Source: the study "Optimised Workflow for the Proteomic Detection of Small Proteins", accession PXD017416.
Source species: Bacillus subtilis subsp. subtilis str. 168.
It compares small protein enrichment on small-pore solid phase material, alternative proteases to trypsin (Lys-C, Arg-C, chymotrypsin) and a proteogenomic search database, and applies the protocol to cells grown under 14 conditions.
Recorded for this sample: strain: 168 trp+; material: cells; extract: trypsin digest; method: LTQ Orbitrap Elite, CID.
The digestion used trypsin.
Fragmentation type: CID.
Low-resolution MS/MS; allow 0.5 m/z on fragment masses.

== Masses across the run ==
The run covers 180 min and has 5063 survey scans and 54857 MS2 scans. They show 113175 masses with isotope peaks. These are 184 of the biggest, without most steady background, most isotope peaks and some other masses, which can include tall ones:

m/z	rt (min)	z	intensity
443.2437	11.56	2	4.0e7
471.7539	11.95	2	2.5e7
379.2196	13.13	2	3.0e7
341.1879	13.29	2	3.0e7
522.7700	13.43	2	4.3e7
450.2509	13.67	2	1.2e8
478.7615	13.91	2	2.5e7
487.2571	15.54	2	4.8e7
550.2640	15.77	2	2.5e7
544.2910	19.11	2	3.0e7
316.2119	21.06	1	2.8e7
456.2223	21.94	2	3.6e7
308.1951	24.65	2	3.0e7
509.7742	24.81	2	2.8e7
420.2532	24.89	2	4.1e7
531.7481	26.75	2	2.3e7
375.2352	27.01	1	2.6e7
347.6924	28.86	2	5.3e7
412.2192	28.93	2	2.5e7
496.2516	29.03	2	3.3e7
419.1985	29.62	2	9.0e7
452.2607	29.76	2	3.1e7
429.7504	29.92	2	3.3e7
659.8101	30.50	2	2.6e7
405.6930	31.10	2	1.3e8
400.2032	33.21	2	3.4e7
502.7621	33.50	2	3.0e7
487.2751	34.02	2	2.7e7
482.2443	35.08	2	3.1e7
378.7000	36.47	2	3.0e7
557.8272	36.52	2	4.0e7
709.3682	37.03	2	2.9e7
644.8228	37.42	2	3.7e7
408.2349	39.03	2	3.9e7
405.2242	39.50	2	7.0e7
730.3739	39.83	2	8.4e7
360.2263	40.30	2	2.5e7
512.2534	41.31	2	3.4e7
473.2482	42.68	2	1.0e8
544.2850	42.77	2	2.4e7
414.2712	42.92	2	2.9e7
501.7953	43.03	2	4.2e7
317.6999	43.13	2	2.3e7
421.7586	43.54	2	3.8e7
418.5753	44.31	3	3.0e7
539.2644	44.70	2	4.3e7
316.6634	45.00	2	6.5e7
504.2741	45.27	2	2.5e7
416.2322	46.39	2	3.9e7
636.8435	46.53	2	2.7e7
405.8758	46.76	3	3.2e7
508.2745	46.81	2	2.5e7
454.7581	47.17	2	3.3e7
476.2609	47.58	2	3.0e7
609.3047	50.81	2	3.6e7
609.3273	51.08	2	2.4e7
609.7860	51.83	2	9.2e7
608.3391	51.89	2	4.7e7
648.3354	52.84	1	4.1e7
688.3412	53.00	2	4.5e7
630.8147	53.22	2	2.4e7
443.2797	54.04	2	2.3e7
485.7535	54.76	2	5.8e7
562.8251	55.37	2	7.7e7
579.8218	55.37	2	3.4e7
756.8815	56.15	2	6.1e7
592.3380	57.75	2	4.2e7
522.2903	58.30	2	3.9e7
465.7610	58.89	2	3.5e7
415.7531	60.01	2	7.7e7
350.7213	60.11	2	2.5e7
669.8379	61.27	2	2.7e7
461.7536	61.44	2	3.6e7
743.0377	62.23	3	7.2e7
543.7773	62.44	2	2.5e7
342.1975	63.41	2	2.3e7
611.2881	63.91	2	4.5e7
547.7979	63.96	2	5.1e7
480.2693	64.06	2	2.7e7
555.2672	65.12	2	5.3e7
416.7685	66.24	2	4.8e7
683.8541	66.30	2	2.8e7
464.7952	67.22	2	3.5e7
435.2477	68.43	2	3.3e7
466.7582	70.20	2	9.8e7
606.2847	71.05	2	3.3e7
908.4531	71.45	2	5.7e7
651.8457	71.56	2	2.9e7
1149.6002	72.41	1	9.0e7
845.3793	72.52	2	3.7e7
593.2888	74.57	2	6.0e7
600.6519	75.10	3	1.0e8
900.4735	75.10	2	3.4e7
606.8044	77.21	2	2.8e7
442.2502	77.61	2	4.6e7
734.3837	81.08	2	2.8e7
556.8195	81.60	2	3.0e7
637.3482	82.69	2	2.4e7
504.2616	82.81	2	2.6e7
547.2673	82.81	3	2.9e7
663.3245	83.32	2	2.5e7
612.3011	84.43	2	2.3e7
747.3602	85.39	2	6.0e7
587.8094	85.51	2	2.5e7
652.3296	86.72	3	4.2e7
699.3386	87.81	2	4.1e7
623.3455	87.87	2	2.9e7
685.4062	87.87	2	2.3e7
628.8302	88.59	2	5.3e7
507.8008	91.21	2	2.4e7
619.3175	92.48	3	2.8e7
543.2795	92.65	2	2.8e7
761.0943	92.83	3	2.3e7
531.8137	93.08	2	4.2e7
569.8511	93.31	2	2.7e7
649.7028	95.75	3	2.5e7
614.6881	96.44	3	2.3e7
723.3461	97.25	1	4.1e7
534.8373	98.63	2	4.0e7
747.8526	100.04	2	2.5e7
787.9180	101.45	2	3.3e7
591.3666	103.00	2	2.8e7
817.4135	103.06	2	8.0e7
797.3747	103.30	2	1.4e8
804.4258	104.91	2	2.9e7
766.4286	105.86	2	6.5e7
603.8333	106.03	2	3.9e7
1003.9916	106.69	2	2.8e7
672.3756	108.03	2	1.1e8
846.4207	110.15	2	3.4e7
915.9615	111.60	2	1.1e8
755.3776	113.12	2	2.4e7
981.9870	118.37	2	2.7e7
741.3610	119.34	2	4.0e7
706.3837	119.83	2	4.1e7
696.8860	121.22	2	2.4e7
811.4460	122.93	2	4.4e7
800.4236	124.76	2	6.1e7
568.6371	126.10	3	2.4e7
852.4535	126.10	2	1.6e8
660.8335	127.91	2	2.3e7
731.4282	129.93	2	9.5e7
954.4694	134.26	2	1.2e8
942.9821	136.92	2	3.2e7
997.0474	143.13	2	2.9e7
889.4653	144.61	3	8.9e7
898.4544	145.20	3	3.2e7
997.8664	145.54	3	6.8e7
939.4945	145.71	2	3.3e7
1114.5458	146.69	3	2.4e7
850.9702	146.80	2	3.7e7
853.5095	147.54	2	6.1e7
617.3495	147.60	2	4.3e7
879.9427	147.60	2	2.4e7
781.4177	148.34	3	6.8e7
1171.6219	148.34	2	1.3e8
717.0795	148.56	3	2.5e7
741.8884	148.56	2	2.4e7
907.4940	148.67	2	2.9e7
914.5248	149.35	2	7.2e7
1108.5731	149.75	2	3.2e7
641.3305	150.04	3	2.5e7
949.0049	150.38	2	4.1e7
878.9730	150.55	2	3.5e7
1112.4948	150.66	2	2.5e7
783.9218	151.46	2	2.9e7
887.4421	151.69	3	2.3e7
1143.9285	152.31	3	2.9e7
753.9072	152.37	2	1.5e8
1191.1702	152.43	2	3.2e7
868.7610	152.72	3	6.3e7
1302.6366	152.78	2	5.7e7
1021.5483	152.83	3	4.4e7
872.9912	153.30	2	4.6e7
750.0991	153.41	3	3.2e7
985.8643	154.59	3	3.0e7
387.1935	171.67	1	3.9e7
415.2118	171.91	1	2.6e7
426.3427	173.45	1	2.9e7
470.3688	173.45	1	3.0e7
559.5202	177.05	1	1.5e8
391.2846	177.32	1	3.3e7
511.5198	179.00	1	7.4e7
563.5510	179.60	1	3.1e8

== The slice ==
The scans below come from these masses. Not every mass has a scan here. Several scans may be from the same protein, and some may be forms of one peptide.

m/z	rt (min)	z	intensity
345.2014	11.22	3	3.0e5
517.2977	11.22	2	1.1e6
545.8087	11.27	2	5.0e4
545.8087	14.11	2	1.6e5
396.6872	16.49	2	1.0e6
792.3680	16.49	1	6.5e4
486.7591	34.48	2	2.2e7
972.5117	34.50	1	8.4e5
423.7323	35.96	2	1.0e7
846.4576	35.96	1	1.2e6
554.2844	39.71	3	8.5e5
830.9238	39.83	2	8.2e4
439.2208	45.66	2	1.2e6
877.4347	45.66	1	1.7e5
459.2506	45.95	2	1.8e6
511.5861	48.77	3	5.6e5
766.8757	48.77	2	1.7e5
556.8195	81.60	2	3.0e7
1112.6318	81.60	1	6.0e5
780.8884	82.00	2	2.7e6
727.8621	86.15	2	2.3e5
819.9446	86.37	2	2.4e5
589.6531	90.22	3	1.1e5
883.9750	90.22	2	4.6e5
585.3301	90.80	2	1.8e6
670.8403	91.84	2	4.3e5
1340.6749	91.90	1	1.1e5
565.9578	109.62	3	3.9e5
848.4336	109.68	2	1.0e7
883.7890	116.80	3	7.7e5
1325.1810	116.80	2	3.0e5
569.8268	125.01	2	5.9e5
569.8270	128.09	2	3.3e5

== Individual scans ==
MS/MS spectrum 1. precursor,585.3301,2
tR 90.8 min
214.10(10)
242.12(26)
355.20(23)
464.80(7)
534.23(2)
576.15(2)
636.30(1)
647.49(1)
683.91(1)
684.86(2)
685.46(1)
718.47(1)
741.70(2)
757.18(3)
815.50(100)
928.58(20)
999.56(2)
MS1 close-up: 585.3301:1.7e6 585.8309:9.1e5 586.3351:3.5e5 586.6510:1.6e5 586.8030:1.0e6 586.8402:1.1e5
Rank 1: (+57.02)-IAIPALTEER
Match confidence: 0.85
Marked peaks:
815.50 y7
242.12 b2
355.20 b3
928.58 y8
214.10 a2
464.80 y8²⁺
576.15 p-H2O²⁺
534.23 y4

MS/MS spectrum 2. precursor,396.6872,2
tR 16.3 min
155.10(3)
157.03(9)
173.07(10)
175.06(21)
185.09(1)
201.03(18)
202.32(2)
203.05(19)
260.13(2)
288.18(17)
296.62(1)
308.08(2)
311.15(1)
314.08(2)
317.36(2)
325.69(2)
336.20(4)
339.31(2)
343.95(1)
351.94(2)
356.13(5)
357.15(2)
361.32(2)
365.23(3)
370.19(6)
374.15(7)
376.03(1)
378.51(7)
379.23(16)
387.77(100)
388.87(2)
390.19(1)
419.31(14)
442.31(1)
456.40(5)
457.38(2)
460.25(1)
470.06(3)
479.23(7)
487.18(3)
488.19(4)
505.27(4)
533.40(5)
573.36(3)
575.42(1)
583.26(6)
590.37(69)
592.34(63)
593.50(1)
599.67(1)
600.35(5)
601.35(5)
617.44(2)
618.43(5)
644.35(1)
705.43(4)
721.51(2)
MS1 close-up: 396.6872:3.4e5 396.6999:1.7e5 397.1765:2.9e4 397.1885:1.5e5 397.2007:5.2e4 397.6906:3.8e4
Rank 1: SDGNMIR
Match confidence: 0.99
Marked peaks:
387.77 p-H2O²⁺
590.37 y5
175.06 a2 or y1
203.05 b2
288.18 y2
419.31 y3
157.03 y1-H2O
374.15 b4
618.43 b6
356.13 b4-H2O
601.35 b6-NH3
533.40 y4
600.35 b6-H2O
488.19 b5-NH3
505.27 b5
705.43 y6
487.18 b5-H2O
573.36 y5-NH3
260.13 b3

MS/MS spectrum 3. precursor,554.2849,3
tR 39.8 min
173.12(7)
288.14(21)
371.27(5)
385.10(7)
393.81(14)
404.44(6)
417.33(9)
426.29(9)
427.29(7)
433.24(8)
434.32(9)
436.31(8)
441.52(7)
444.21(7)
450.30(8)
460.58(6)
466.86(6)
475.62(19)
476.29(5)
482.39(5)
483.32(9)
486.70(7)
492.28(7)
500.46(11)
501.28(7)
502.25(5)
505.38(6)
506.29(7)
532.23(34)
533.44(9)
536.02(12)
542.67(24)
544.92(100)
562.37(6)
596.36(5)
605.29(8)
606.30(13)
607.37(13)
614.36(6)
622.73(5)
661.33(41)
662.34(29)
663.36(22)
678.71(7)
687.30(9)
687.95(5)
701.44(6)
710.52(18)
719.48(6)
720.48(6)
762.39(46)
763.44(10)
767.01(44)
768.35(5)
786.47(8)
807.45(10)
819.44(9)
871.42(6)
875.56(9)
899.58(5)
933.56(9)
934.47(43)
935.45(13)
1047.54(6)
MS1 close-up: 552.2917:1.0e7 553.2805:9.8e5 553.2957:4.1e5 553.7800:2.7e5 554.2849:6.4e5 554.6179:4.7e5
Rank 1: KLEKN(+0.98)GDITEDELR
Match confidence: 0.95
Marked peaks:
762.39 y6
767.01 y13²⁺
661.33 y5
532.23 y4
288.14 y2
710.52 y12²⁺
393.81 b7²⁺
763.44 y6 iso1
875.56 y7
687.30 b12²⁺
417.33 y3
450.30 b8²⁺
786.47 b7
1047.54 y9
614.36 b5
899.58 b8
371.27 b3
482.39 b4-NH3
596.36 b5-H2O
622.73 b11²⁺

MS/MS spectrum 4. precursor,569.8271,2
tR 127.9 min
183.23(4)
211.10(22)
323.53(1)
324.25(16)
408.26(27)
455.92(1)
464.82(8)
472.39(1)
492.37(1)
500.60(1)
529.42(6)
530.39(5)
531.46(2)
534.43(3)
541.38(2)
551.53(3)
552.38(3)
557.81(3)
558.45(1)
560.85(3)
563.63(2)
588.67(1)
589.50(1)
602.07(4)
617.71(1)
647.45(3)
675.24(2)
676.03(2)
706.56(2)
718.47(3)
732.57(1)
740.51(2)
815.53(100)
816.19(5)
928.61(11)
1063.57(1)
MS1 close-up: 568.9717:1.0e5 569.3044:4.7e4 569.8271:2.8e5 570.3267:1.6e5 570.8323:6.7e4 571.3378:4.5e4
Compared with scan 1, this peptide measures about 31.01 Da lighter. Recurring here: scan 1's y4, y7, y8 and y8²⁺. Shifted by that mass: that scan's b2 to 211.10.
Rank 1: (+26.02)-IAIPALTEER
Match confidence: 0.85
Marked peaks:
815.53 y7
408.26 y7²⁺
211.10 b2
324.25 b3 or y5²⁺
928.61 y8
464.82 y8²⁺
183.23 a2
534.43 y4
647.45 y5
718.47 y6
560.85 p-H2O²⁺
706.56 b7
492.37 b5

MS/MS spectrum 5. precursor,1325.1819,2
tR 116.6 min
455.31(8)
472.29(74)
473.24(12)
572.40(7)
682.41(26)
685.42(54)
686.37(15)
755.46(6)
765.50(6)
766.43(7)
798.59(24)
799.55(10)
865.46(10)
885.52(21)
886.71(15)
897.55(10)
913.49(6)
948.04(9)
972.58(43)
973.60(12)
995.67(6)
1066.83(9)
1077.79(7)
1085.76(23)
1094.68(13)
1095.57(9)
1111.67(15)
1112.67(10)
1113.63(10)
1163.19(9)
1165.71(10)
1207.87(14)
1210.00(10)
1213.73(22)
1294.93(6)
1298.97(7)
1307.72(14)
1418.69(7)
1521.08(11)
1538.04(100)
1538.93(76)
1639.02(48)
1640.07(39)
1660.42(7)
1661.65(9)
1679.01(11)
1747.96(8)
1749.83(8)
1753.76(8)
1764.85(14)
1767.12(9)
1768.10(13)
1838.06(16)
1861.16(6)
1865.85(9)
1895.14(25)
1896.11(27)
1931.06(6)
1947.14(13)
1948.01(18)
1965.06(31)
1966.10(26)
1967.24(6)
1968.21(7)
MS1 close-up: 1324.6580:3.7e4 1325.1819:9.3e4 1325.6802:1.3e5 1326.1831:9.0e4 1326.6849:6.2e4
Rank 1: VTVEYYGAQTPLNQLSSINVPEAR
Match confidence: 0.99
Marked peaks:
1538.04 y14
1538.93 y14 iso1
472.29 y4
685.42 y6
1639.02 y15
972.58 y9
1640.07 y15 iso1
1965.06 b18
1896.11 y18 iso1
1966.10 b18 iso1
1895.14 y18
798.59 y7
1085.76 y10
1213.73 y11
885.52 y8
1948.01 b18-NH3
1838.06 y17
686.37 y6 iso1
886.71 y8 iso1
1764.85 b16
1094.68 b10-H2O
1947.14 b18-H2O
473.24 y4 iso1
973.60 y9 iso1
865.46 b8-H2O
799.55 y7 iso1
948.04 y18²⁺
1767.12 y16
1747.96 b16-NH3
455.31 y4-NH3
1418.69 b13-H2O
755.46 b6

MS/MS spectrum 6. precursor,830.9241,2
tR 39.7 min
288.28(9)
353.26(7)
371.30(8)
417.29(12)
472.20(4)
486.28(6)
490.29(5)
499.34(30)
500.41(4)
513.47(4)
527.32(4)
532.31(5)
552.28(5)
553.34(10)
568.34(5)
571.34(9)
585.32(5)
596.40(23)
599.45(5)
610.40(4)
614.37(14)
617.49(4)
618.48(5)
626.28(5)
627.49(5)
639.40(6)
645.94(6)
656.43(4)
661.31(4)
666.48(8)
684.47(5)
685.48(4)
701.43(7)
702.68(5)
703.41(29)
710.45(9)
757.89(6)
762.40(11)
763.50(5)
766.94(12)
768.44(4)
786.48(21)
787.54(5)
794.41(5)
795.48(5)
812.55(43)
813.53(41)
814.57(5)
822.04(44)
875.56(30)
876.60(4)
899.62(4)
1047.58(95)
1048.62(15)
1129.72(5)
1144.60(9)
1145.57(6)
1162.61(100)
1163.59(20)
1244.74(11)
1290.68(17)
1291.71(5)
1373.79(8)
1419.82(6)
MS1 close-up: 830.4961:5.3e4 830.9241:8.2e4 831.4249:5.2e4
Same neutral mass as scan 3, at another charge and at about the same time. The peaks in common include that scan's y3, y4, y5, y6, y7, y9, y12²⁺ and y13²⁺.
Rank 1: KLEKN(+0.98)GDITEDELR
Match confidence: 0.99
Marked peaks:
1162.61 y10
1047.58 y9
822.04 p-H2O²⁺
499.34 b4
875.56 y7
596.40 b5-H2O
786.48 b7
1163.59 y10 iso1
1290.68 y11
1048.62 y9 iso1
614.37 b5
417.29 y3
766.94 y13²⁺
1244.74 b11
762.40 y6
710.45 y12²⁺
288.28 y2
1144.60 y10-H2O
371.30 b3
1373.79 b12
353.26 b3-H2O
645.94 y11²⁺
1419.82 y12
1129.72 b10
787.54 b7 iso1
763.50 y6 iso1
1291.71 y11 iso1
532.31 y4
661.31 y5
500.41 b4 iso1
899.62 b8
876.60 y7 iso1
768.44 b7-H2O

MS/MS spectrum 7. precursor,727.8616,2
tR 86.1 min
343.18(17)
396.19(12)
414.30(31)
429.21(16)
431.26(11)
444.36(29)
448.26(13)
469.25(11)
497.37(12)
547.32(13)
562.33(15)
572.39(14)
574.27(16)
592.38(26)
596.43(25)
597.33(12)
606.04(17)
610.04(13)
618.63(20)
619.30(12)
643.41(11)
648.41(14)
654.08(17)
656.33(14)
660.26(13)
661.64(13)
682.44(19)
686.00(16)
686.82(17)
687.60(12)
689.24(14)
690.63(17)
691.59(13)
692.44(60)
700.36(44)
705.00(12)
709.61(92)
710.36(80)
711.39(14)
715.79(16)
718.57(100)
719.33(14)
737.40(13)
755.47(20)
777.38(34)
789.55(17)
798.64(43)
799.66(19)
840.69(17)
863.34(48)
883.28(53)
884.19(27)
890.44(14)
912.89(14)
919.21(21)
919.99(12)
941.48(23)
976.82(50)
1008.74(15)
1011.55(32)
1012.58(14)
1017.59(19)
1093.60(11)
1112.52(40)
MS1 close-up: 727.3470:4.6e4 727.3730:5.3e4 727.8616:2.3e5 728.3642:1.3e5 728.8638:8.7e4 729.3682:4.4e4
Against scan 5, the neutral mass is about 1194.64 Da lighter. Recurring here: scan 5's b6. Moved by the same mass: that scan's y14 to 343.18 (y3 here), y15 to 444.36 (y4 here), y16 to 572.39 (y5 here), y17 to 643.41 (y6 here), y18 to 700.36 (y7 here).
Rank 1: VTVEYYGAQTPLN
Match confidence: 0.99
Marked peaks:
718.57 p-H2O²⁺
883.28 b8
863.34 y8
700.36 y7
1112.52 b10
1011.55 b9
444.36 y4
884.19 b8 iso1
592.38 b5
755.47 b6
343.18 y3
574.27 b5-H2O
429.21 b4
1012.58 b9 iso1
572.39 y5
737.40 b6-H2O
643.41 y6

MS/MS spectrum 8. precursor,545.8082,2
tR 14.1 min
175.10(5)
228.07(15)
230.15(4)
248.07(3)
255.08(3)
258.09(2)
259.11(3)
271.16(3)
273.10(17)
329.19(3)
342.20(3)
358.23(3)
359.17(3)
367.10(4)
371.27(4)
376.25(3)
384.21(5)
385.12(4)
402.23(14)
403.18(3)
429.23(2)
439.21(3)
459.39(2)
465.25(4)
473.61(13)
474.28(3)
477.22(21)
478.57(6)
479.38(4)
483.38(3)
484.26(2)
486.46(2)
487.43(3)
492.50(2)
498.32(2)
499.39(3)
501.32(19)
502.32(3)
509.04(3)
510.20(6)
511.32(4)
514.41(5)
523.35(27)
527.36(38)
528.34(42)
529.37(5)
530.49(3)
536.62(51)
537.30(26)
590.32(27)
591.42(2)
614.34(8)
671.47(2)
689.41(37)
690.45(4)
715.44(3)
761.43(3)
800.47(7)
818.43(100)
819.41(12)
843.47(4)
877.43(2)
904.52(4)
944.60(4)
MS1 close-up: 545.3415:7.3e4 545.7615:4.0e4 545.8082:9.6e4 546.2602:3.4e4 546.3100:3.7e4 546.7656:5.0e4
Rank 1: (+57.02)-SKEVLTQTK
Match confidence: 0.55
Lower-ranked matches: SK(+57.02)EVLTQTK [0.15]
Localization is not certain.
Marked peaks, assuming the first:
818.43 y7
536.62 p-H2O²⁺
689.41 y6
590.32 y5
477.22 y4
501.32 b4
273.10 b2
402.23 b3
473.61 y8²⁺
819.41 y7 iso1
614.34 b5
800.47 y7-H2O
384.21 b3-H2O
944.60 b8
690.45 y6 iso1
843.47 b7
255.08 b2-H2O
715.44 b6
502.32 b4 iso1
248.07 y2
359.17 y3-NH3
403.18 b3 iso1
376.25 y3
671.47 y6-H2O
591.42 y5 iso1

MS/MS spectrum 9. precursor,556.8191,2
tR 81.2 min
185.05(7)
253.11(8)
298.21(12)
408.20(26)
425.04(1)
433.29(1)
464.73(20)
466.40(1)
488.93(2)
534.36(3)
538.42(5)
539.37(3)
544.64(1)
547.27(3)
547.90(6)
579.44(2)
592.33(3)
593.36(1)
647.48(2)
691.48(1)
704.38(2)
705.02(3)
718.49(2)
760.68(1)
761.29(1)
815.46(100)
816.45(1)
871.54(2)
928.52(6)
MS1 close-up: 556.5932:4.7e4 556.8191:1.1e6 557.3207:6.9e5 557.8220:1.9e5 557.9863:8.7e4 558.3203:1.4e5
Against scan 1, this peptide measures about 57.02 Da lighter. The peaks in common include that scan's y4, y7, y8 and y8²⁺. Moved by the same mass: scan 1's b2 to 185.05, b3 to 298.21.
Rank 1: IAIPALTEER
Match confidence: 0.99
Marked peaks:
815.46 y7
408.20 y7²⁺
464.73 y8²⁺
298.21 b3
185.05 b2
547.90 p-H2O²⁺
928.52 y8
534.36 y4
579.44 b6
647.48 y5
433.29 y3
466.40 b5
816.45 y7 iso1

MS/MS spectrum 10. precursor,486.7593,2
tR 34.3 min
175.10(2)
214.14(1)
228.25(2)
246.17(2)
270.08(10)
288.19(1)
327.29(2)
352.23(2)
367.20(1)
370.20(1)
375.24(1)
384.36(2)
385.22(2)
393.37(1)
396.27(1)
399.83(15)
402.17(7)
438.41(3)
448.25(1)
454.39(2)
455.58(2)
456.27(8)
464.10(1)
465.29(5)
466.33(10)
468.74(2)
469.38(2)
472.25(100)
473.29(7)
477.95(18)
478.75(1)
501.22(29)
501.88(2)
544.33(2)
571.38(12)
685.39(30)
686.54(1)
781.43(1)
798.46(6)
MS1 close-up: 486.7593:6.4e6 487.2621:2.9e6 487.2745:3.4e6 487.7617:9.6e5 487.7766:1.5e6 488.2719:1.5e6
Rank 1: SSINVPEAR
Match confidence: 0.99
Marked peaks:
472.25 y4
685.39 y6
501.22 b5
477.95 p-H2O²⁺
399.83 y7²⁺
571.38 y5
270.08 b3-H2O
402.17 b4
454.39 y4-H2O
246.17 y2
686.54 y6 iso1

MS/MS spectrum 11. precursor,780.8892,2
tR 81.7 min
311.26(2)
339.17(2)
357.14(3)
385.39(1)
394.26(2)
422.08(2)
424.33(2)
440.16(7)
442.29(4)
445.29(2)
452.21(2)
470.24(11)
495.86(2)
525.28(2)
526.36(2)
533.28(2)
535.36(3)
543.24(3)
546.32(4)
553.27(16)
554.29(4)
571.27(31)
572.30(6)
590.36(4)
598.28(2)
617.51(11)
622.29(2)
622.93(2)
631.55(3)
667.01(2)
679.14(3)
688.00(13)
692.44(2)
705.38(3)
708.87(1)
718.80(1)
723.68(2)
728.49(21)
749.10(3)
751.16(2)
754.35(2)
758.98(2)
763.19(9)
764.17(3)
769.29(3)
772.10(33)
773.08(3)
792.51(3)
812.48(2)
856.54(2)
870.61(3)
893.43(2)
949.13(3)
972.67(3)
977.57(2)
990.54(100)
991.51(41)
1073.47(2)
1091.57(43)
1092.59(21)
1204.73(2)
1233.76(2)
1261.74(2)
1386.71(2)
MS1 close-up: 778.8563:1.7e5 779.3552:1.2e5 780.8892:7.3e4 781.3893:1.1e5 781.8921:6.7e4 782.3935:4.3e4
Relative to scan 2, the neutral mass is about 768.40 Da heavier. Shared peaks include that scan's y4, y5 and y6. Shifted by that mass: scan 2's b6 to 1386.71 (b14 here).
Rank 1: ADLGLTPTSDGNMIR
Match confidence: 0.99
Marked peaks:
990.54 y9
1091.57 y10
991.51 y9 iso1
772.10 p-H2O²⁺
571.27 b6
1092.59 y10 iso1
553.27 b6-H2O
688.00 y13²⁺
470.24 b5
442.29 a5
590.36 y5
546.32 y10²⁺
543.24 a6
769.29 b8
705.38 y6
357.14 b4
631.55 y12²⁺
792.51 y7
495.86 y9²⁺
1261.74 y12
1204.73 y11
622.29 y12-H2O²⁺
893.43 y8
1386.71 b14
533.28 y4

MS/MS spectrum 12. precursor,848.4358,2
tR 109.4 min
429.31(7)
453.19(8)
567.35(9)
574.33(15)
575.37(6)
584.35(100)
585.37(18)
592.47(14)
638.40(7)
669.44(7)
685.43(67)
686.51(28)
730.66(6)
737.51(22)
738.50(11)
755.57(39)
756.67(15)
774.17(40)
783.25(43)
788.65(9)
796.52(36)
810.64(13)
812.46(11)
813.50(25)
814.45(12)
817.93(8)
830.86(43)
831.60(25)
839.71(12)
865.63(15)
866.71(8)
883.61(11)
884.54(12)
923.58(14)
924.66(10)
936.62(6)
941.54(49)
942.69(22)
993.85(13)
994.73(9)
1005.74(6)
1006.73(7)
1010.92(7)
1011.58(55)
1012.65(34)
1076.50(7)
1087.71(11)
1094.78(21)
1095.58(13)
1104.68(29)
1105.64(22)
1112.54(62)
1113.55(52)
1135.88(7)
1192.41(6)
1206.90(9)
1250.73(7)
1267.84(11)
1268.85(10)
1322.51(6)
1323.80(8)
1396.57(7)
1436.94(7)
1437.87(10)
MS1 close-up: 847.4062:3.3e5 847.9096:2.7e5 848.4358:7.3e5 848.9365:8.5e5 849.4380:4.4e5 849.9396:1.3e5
Against scan 7, this peptide measures about 241.15 Da heavier. Shared peaks include that scan's b4, b5, b6, b8, b9 and b10. Moved by the same mass: scan 7's y3 to 584.35 (y5 here), y4 to 685.43 (y6 here), y5 to 813.50 (y7 here), y6 to 884.54 (y8 here), y7 to 941.54 (y9 here).
Rank 1: VTVEYYGAQTPLNQL
Match confidence: 0.99
Marked peaks:
584.35 y5
685.43 y6
1112.54 b10
1011.58 b9
1113.55 b10 iso1
941.54 y9
755.57 b6
1012.65 b9 iso1
1104.68 y10
686.51 y6 iso1
813.50 y7
737.51 b6-H2O
942.69 y9 iso1
1105.64 y10 iso1
585.37 y5 iso1
574.33 b5-H2O
756.67 b6 iso1
923.58 y9-H2O
592.47 b5
839.71 p-H2O²⁺
814.45 y7 iso1
884.54 y8
812.46 b7
883.61 b8
738.50 b6-H2O iso1
924.66 y9-H2O iso1
567.35 y5-NH3
1436.94 b13
1250.73 y11-NH3
429.31 b4
1396.57 y12
575.37 b5-H2O iso1

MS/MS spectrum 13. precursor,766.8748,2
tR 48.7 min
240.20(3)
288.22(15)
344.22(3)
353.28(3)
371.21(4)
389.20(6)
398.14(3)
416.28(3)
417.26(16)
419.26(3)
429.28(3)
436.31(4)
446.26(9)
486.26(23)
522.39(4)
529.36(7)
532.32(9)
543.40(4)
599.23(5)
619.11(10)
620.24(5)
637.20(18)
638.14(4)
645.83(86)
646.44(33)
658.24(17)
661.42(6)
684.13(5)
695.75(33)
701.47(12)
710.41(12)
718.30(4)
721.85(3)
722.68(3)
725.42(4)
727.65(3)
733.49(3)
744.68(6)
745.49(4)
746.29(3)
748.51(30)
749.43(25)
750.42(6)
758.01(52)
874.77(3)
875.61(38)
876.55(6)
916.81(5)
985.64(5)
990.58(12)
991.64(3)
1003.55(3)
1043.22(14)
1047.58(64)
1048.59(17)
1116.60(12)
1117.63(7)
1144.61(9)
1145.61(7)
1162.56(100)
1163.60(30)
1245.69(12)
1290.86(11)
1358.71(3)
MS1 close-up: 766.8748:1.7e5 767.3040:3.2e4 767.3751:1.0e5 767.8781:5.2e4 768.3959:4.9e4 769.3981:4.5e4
Against scan 3, this peptide measures about 128.10 Da lighter. Recurring here: scan 3's y2, y3, y4, y5, y7, y9 and y12²⁺. Moved by the same mass: that scan's b5 to 486.26 (b4 here), b7 to 658.24 (b6 here).
Rank 1: LEKN(+0.98)GDITEDELR
Match confidence: 0.99
Marked peaks:
1162.56 y10
645.83 y11²⁺
1047.58 y9
758.01 p-H2O²⁺
875.61 y7
1163.60 y10 iso1
486.26 b4
658.24 b6
1048.59 y9 iso1
417.26 y3
288.22 y2
1116.60 b10
1245.69 b11
701.47 y12-H2O²⁺
710.41 y12²⁺
990.58 y8
1290.86 y11
532.32 y4
1144.61 y10-H2O
1117.63 b10 iso1
876.55 y7 iso1
661.42 y5
371.21 b3
543.40 b5
353.28 b3-H2O
1358.71 b12
991.64 y8 iso1

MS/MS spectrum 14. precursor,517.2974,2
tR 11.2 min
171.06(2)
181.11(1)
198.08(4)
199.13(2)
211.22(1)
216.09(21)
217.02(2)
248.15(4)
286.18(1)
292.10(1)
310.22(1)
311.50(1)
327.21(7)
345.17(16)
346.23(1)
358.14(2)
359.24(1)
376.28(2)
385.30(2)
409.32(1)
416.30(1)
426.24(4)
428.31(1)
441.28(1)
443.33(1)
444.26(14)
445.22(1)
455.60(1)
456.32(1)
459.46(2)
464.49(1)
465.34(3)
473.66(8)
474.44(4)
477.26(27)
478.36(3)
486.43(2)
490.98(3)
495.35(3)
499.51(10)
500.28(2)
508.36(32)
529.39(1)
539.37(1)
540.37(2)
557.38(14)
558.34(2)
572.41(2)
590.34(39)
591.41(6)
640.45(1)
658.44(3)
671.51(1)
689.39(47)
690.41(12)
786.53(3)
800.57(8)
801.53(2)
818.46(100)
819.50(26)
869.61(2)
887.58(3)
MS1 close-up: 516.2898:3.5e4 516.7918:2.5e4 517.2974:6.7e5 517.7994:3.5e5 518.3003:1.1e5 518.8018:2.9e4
Rank 1: SKEVLTQTK
Match confidence: 0.99
Marked peaks:
818.46 y7
689.39 y6
590.34 y5
508.36 p-H2O²⁺
477.26 y4
819.50 y7 iso1
216.09 b2
345.17 b3
557.38 b5
444.26 b4
690.41 y6 iso1
473.66 y8²⁺
800.57 y7-H2O
327.21 b3-H2O
591.41 y5 iso1
248.15 y2
198.08 b2-H2O
426.24 b4-H2O
478.36 y4 iso1
887.58 b8
658.44 b6
786.53 b7
801.53 y7-H2O iso1
376.28 y3
558.34 b5 iso1
445.22 b4 iso1

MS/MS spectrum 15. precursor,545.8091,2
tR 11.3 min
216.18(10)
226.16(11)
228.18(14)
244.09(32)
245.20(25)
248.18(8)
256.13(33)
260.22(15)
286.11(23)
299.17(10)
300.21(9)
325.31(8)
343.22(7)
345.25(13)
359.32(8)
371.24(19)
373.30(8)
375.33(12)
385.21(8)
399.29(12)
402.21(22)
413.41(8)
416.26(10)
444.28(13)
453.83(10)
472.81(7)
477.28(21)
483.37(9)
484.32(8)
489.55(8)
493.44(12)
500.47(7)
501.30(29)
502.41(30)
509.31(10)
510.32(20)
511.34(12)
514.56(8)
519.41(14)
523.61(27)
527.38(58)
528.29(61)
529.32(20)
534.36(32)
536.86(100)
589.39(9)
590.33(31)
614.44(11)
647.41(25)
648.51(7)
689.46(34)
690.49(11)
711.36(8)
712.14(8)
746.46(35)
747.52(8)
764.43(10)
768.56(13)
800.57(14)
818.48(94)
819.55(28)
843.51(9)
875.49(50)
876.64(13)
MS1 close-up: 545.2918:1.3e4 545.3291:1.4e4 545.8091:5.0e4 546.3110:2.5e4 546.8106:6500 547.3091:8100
Rank 1: (+57.02)-SKEVLTQTK
Match confidence: 0.40
Lower-ranked matches: SKE(+57.02)VLTQTK [0.15]; SK(+57.02)EVLTQTK [0.15]
Localization is not certain.
Marked peaks, assuming the first:
536.86 p-H2O²⁺
818.48 y7
689.46 y6
256.13 b2-NH3
590.33 y5
501.30 b4
819.55 y7 iso1
402.21 b3
477.28 y4
345.25 y6²⁺
690.49 y6 iso1
614.44 b5
843.51 b7
385.21 b3-NH3
248.18 y2
472.81 b8²⁺

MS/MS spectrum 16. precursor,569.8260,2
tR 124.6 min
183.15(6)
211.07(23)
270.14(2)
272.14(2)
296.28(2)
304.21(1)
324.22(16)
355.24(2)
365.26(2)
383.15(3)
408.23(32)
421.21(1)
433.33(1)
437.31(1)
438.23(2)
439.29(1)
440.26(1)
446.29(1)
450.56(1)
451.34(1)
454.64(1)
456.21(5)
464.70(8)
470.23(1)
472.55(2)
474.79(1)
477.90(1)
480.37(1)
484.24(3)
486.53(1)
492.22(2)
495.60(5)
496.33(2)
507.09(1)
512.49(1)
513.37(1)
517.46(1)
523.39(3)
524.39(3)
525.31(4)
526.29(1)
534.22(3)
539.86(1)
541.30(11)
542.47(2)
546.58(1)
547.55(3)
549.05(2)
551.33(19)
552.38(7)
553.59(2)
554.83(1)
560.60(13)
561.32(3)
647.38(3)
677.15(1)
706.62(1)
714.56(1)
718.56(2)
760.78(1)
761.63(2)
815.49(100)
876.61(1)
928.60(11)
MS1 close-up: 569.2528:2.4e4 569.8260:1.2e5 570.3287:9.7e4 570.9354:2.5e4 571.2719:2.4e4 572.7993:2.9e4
The same precursor as scan 4, but 3 min earlier. Recurring here: scan 4's b2, y4, y5, y7, y7²⁺, y8 and y8²⁺.
Rank 1: (+26.02)-IAIPALTEER
Match confidence: 0.85
Marked peaks:
815.49 y7
408.23 y7²⁺
211.07 b2
324.22 b3
560.60 p-H2O²⁺
928.60 y8
464.70 y8²⁺
183.15 a2
647.38 y5
534.22 y4

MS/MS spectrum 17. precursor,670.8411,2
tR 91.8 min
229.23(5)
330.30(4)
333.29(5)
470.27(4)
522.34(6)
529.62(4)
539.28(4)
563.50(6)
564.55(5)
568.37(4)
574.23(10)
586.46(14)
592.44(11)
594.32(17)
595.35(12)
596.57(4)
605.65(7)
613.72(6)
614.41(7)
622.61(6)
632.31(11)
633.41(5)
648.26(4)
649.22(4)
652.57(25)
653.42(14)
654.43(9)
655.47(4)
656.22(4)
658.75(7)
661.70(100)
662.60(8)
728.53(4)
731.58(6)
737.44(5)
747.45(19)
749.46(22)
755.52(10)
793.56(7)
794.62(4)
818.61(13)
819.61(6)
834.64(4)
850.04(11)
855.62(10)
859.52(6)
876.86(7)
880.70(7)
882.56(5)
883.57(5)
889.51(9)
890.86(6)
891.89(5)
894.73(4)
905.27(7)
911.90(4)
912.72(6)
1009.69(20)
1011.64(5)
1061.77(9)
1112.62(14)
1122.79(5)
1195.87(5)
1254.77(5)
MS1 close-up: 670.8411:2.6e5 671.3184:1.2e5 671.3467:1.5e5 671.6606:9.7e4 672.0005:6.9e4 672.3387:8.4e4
Relative to scan 7, the neutral mass is about 114.04 Da lighter. Shared peaks include that scan's b5, b6, b8, b9 and b10. Shifted by that mass: scan 7's y3 to 229.23 (y2 here), y4 to 330.30 (y3 here), y7 to 586.46 (y6 here), y8 to 749.46 (y7 here).
Rank 1: VTVEYYGAQTPL
Match confidence: 0.99
Marked peaks:
661.70 p-H2O²⁺
749.46 y7
586.46 y6
1112.62 b10
592.44 b5
755.52 b6
731.58 y7-H2O
229.23 y2
883.57 b8
1011.64 b9
737.44 b6-H2O
568.37 y6-H2O
330.30 y3

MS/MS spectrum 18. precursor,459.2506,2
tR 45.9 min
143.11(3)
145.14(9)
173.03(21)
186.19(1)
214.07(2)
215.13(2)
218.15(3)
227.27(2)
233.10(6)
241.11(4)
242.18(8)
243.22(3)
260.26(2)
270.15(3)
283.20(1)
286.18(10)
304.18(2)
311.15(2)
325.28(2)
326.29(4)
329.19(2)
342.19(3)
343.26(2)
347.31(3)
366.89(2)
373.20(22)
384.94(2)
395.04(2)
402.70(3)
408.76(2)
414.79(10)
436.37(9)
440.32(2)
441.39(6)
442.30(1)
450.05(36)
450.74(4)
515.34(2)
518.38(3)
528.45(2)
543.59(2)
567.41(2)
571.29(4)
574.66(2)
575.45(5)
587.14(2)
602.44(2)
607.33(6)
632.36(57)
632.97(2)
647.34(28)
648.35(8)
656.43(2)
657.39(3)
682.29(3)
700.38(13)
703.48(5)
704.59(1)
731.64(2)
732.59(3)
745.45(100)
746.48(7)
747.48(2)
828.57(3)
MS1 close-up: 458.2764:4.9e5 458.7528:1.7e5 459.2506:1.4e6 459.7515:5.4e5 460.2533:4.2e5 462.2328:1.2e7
Rank 1: TAIGDIEKA
Match confidence: 0.99
Marked peaks:
745.45 y7
632.36 y6
450.05 p-H2O²⁺
373.20 y7²⁺
173.03 b2
700.38 b7
414.79 b8²⁺
286.18 b3
145.14 a2
746.48 y7 iso1
575.45 y5
571.29 b6
218.15 y2
682.29 b7-H2O
347.31 y3
828.57 b8
408.76 y8²⁺
440.32 b5-H2O
343.26 b4

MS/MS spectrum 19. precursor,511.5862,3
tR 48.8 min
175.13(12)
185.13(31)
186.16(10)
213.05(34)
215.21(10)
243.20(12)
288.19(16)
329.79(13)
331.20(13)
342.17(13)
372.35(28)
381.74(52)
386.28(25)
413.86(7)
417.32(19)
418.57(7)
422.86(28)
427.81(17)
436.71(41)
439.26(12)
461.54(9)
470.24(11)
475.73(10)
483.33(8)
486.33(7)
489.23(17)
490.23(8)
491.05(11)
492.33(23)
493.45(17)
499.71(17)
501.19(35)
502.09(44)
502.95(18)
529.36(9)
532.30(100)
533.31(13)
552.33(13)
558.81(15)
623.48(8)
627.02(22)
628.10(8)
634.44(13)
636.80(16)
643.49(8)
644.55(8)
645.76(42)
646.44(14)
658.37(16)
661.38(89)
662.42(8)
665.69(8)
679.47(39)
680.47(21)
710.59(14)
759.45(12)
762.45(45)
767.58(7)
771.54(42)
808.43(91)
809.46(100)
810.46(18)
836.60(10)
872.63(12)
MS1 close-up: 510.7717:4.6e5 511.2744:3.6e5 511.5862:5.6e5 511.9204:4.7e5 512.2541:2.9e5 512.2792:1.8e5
Same neutral mass as scan 13, in a different charge state and at about the same time. The peaks in common include that scan's b4, b6, y2, y3, y4, y5, y11²⁺ and y12²⁺.
Rank 1: LEKN(+0.98)GDITEDELR
Match confidence: 0.98
Marked peaks:
532.30 y4
661.38 y5
381.74 y6²⁺
762.45 y6
645.76 y11²⁺
771.54 b7
436.71 b8²⁺
501.19 b9²⁺
386.28 b7²⁺
492.33 b9-H2O²⁺
417.32 y3
427.81 b8-H2O²⁺
658.37 b6
288.19 y2
558.81 b10²⁺
710.59 y12²⁺
331.20 y5²⁺
533.31 y4 iso1
329.79 b6²⁺
872.63 b8
175.13 y1
243.20 b2
215.21 a2
662.42 y5 iso1
623.48 b11²⁺
486.33 b4

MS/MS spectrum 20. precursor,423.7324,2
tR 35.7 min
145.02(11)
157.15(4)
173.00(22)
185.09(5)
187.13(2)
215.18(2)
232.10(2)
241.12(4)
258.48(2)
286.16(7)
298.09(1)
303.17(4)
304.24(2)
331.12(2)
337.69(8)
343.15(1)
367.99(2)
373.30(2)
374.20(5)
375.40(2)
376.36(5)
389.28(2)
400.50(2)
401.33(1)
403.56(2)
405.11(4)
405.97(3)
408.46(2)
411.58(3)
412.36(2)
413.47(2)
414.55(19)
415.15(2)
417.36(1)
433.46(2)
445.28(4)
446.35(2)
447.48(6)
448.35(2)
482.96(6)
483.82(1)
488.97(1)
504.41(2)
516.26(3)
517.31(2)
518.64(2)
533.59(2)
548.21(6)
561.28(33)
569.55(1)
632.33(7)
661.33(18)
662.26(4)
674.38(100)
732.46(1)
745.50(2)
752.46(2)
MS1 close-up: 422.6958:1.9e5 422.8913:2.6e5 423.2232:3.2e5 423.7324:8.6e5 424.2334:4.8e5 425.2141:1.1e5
Relative to scan 18, this peptide measures about 71.04 Da lighter. Recurring here: scan 18's b2 and b3. Shifted by that mass, divided by the ion's charge: that scan's y6 to 561.28 (y5 here), y7 to 674.38 (y6 here), y7²⁺ to 337.69 (y6²⁺ here).
Rank 1: TAIGDIEK
Match confidence: 0.99
Marked peaks:
674.38 y6
561.28 y5
173.00 b2
414.55 p-H2O²⁺
145.02 a2
337.69 y6²⁺
286.16 b3

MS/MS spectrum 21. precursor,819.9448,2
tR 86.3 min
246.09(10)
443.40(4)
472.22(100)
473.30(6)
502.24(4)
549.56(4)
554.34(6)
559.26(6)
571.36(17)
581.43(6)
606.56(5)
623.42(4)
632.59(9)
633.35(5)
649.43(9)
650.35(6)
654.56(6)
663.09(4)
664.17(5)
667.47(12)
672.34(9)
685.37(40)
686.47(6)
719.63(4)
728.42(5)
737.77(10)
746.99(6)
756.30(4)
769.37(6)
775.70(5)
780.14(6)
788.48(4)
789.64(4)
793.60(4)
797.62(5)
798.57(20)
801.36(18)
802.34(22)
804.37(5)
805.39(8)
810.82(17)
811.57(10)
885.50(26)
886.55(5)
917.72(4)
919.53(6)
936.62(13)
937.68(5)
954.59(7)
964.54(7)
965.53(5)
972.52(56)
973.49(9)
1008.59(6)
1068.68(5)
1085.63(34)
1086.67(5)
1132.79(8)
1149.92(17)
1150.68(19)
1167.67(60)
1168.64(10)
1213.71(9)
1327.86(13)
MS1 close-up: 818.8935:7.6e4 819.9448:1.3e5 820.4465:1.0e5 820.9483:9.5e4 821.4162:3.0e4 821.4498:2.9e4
Compared with scan 10, this peptide measures about 666.37 Da heavier. The peaks in common include scan 10's y2, y4, y5 and y6. Shifted by that mass: that scan's b5 to 1167.67 (b11 here).
Rank 1: TPLNQLSSINVPEAR
Match confidence: 0.99
Marked peaks:
472.22 y4
1167.67 b11
972.52 y9
685.37 y6
1085.63 y10
885.50 y8
798.57 y7
1150.68 b11-NH3
810.82 p-H2O²⁺
571.36 y5
1327.86 y12
936.62 b9-H2O
667.47 b6
1168.64 b11 iso1
246.09 y2
1213.71 y11
649.43 b6-H2O
973.49 y9 iso1
769.37 y14²⁺
686.47 y6 iso1
473.30 y4 iso1
937.68 b9-H2O iso1
1086.67 y10 iso1
886.55 y8 iso1
443.40 y8²⁺

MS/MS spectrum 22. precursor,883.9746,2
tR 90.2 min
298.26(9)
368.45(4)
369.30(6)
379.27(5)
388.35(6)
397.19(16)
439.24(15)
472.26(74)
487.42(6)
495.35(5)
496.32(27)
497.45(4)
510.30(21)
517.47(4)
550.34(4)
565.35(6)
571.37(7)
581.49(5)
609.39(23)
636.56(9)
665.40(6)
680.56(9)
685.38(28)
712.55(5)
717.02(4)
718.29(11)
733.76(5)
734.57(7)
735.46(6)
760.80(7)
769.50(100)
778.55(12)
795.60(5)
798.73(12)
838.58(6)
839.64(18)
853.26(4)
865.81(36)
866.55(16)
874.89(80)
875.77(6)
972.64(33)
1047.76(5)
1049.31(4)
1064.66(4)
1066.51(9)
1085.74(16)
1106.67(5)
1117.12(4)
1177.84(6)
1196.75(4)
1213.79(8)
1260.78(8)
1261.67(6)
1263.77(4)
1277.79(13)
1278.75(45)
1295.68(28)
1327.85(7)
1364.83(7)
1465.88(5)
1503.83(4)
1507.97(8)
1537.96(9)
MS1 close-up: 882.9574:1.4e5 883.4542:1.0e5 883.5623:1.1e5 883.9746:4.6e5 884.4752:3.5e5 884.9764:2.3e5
Relative to scan 21, this peptide measures about 128.06 Da heavier. Recurring here: that scan's y5, y6, y7, y9, y10, y11, y12 and y14²⁺. Moved by the same mass: that scan's b6 to 795.60 (b7 here), b11 to 1295.68 (b12 here).
Rank 1: QTPLNQLSSINVPEAR
Match confidence: 0.99
Marked peaks:
769.50 y14²⁺
874.89 p-H2O²⁺
472.26 y4
1278.75 b12-NH3
972.64 y9
685.38 y6
1295.68 b12
1085.74 y10
1277.79 b12-H2O
798.73 y7
778.55 b7-NH3
1537.96 y14
1213.79 y11
1327.85 y12
571.37 y5
1364.83 a13
665.40 b6-NH3
795.60 b7
1503.83 b14-H2O
1064.66 b10-H2O

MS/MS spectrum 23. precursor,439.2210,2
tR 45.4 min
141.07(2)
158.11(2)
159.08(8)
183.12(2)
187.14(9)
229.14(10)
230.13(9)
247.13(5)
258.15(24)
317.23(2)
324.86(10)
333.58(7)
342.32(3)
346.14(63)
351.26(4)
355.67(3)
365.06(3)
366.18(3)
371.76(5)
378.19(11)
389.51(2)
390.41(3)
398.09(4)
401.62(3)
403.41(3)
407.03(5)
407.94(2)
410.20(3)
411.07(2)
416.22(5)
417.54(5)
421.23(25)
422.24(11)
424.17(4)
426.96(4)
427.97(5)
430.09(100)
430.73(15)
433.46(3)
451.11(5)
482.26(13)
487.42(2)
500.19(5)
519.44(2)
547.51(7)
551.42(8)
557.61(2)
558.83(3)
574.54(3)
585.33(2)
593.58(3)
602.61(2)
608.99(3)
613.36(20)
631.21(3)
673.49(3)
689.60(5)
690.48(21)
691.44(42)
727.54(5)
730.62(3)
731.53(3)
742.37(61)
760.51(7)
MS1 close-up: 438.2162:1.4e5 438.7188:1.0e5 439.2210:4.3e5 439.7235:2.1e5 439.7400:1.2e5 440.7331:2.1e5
Rank 1: EKEIMEV
Match confidence: 0.90
Marked peaks:
430.09 p-H2O²⁺
742.37 b6-H2O
258.15 b2
613.36 b5-H2O
482.26 b4-H2O
378.19 y3
229.14 y2-H2O
760.51 b6
247.13 y2
500.19 b4
631.21 b5

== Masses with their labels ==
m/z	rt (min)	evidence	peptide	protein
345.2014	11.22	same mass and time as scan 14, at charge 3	SKEVLTQTK	frr
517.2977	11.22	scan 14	SKEVLTQTK	frr
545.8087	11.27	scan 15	(+57.02)-SKEVLTQTK (only a guess)	frr, if the peptide is right
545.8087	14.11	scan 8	(+57.02)-SKEVLTQTK (uncertain)	frr, if the peptide is right
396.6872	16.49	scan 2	SDGNMIR	frr
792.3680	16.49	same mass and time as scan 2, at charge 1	SDGNMIR	frr
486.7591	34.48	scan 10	SSINVPEAR	frr
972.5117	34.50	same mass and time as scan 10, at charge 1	SSINVPEAR	frr
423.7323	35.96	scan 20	TAIGDIEK	frr
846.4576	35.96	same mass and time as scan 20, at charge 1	TAIGDIEK	frr
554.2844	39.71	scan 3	KLEKN(+0.98)GDITEDELR	frr
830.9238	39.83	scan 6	KLEKN(+0.98)GDITEDELR	frr
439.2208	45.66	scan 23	EKEIMEV	frr
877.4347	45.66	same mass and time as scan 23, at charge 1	EKEIMEV	frr
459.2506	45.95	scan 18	TAIGDIEKA	frr
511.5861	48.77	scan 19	LEKN(+0.98)GDITEDELR	frr
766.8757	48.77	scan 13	LEKN(+0.98)GDITEDELR	frr
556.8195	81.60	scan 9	IAIPALTEER	frr
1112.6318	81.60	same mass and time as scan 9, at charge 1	IAIPALTEER	frr
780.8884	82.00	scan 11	ADLGLTPTSDGNMIR	frr
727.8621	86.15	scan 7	VTVEYYGAQTPLN	frr
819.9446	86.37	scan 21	TPLNQLSSINVPEAR	frr
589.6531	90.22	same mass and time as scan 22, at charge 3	QTPLNQLSSINVPEAR	frr
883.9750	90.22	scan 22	QTPLNQLSSINVPEAR	frr
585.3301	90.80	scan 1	(+57.02)-IAIPALTEER	frr
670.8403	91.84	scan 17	VTVEYYGAQTPL	frr
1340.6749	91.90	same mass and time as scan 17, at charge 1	VTVEYYGAQTPL	frr
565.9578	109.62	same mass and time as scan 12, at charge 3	VTVEYYGAQTPLNQL	frr
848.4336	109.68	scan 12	VTVEYYGAQTPLNQL	frr
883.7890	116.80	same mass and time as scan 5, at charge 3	VTVEYYGAQTPLNQLSSINVPEAR	frr
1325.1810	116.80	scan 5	VTVEYYGAQTPLNQLSSINVPEAR	frr
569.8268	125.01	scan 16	(+26.02)-IAIPALTEER	frr
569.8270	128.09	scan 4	(+26.02)-IAIPALTEER	frr

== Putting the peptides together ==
- Scans 1, 2, 3, 4, 5, 6, 7, 9, 10, 11, 12, 13, 14, 16, 17, 18, 19, 20, 21, 22 and 23: 16 peptides of Ribosome-recycling factor (frr, P81101). These scans cover residues 2-10, 40-63, 73-81, 85-109, 141-154 and 179-185 of its 185 residues. Scans 8 and 15 may belong here too.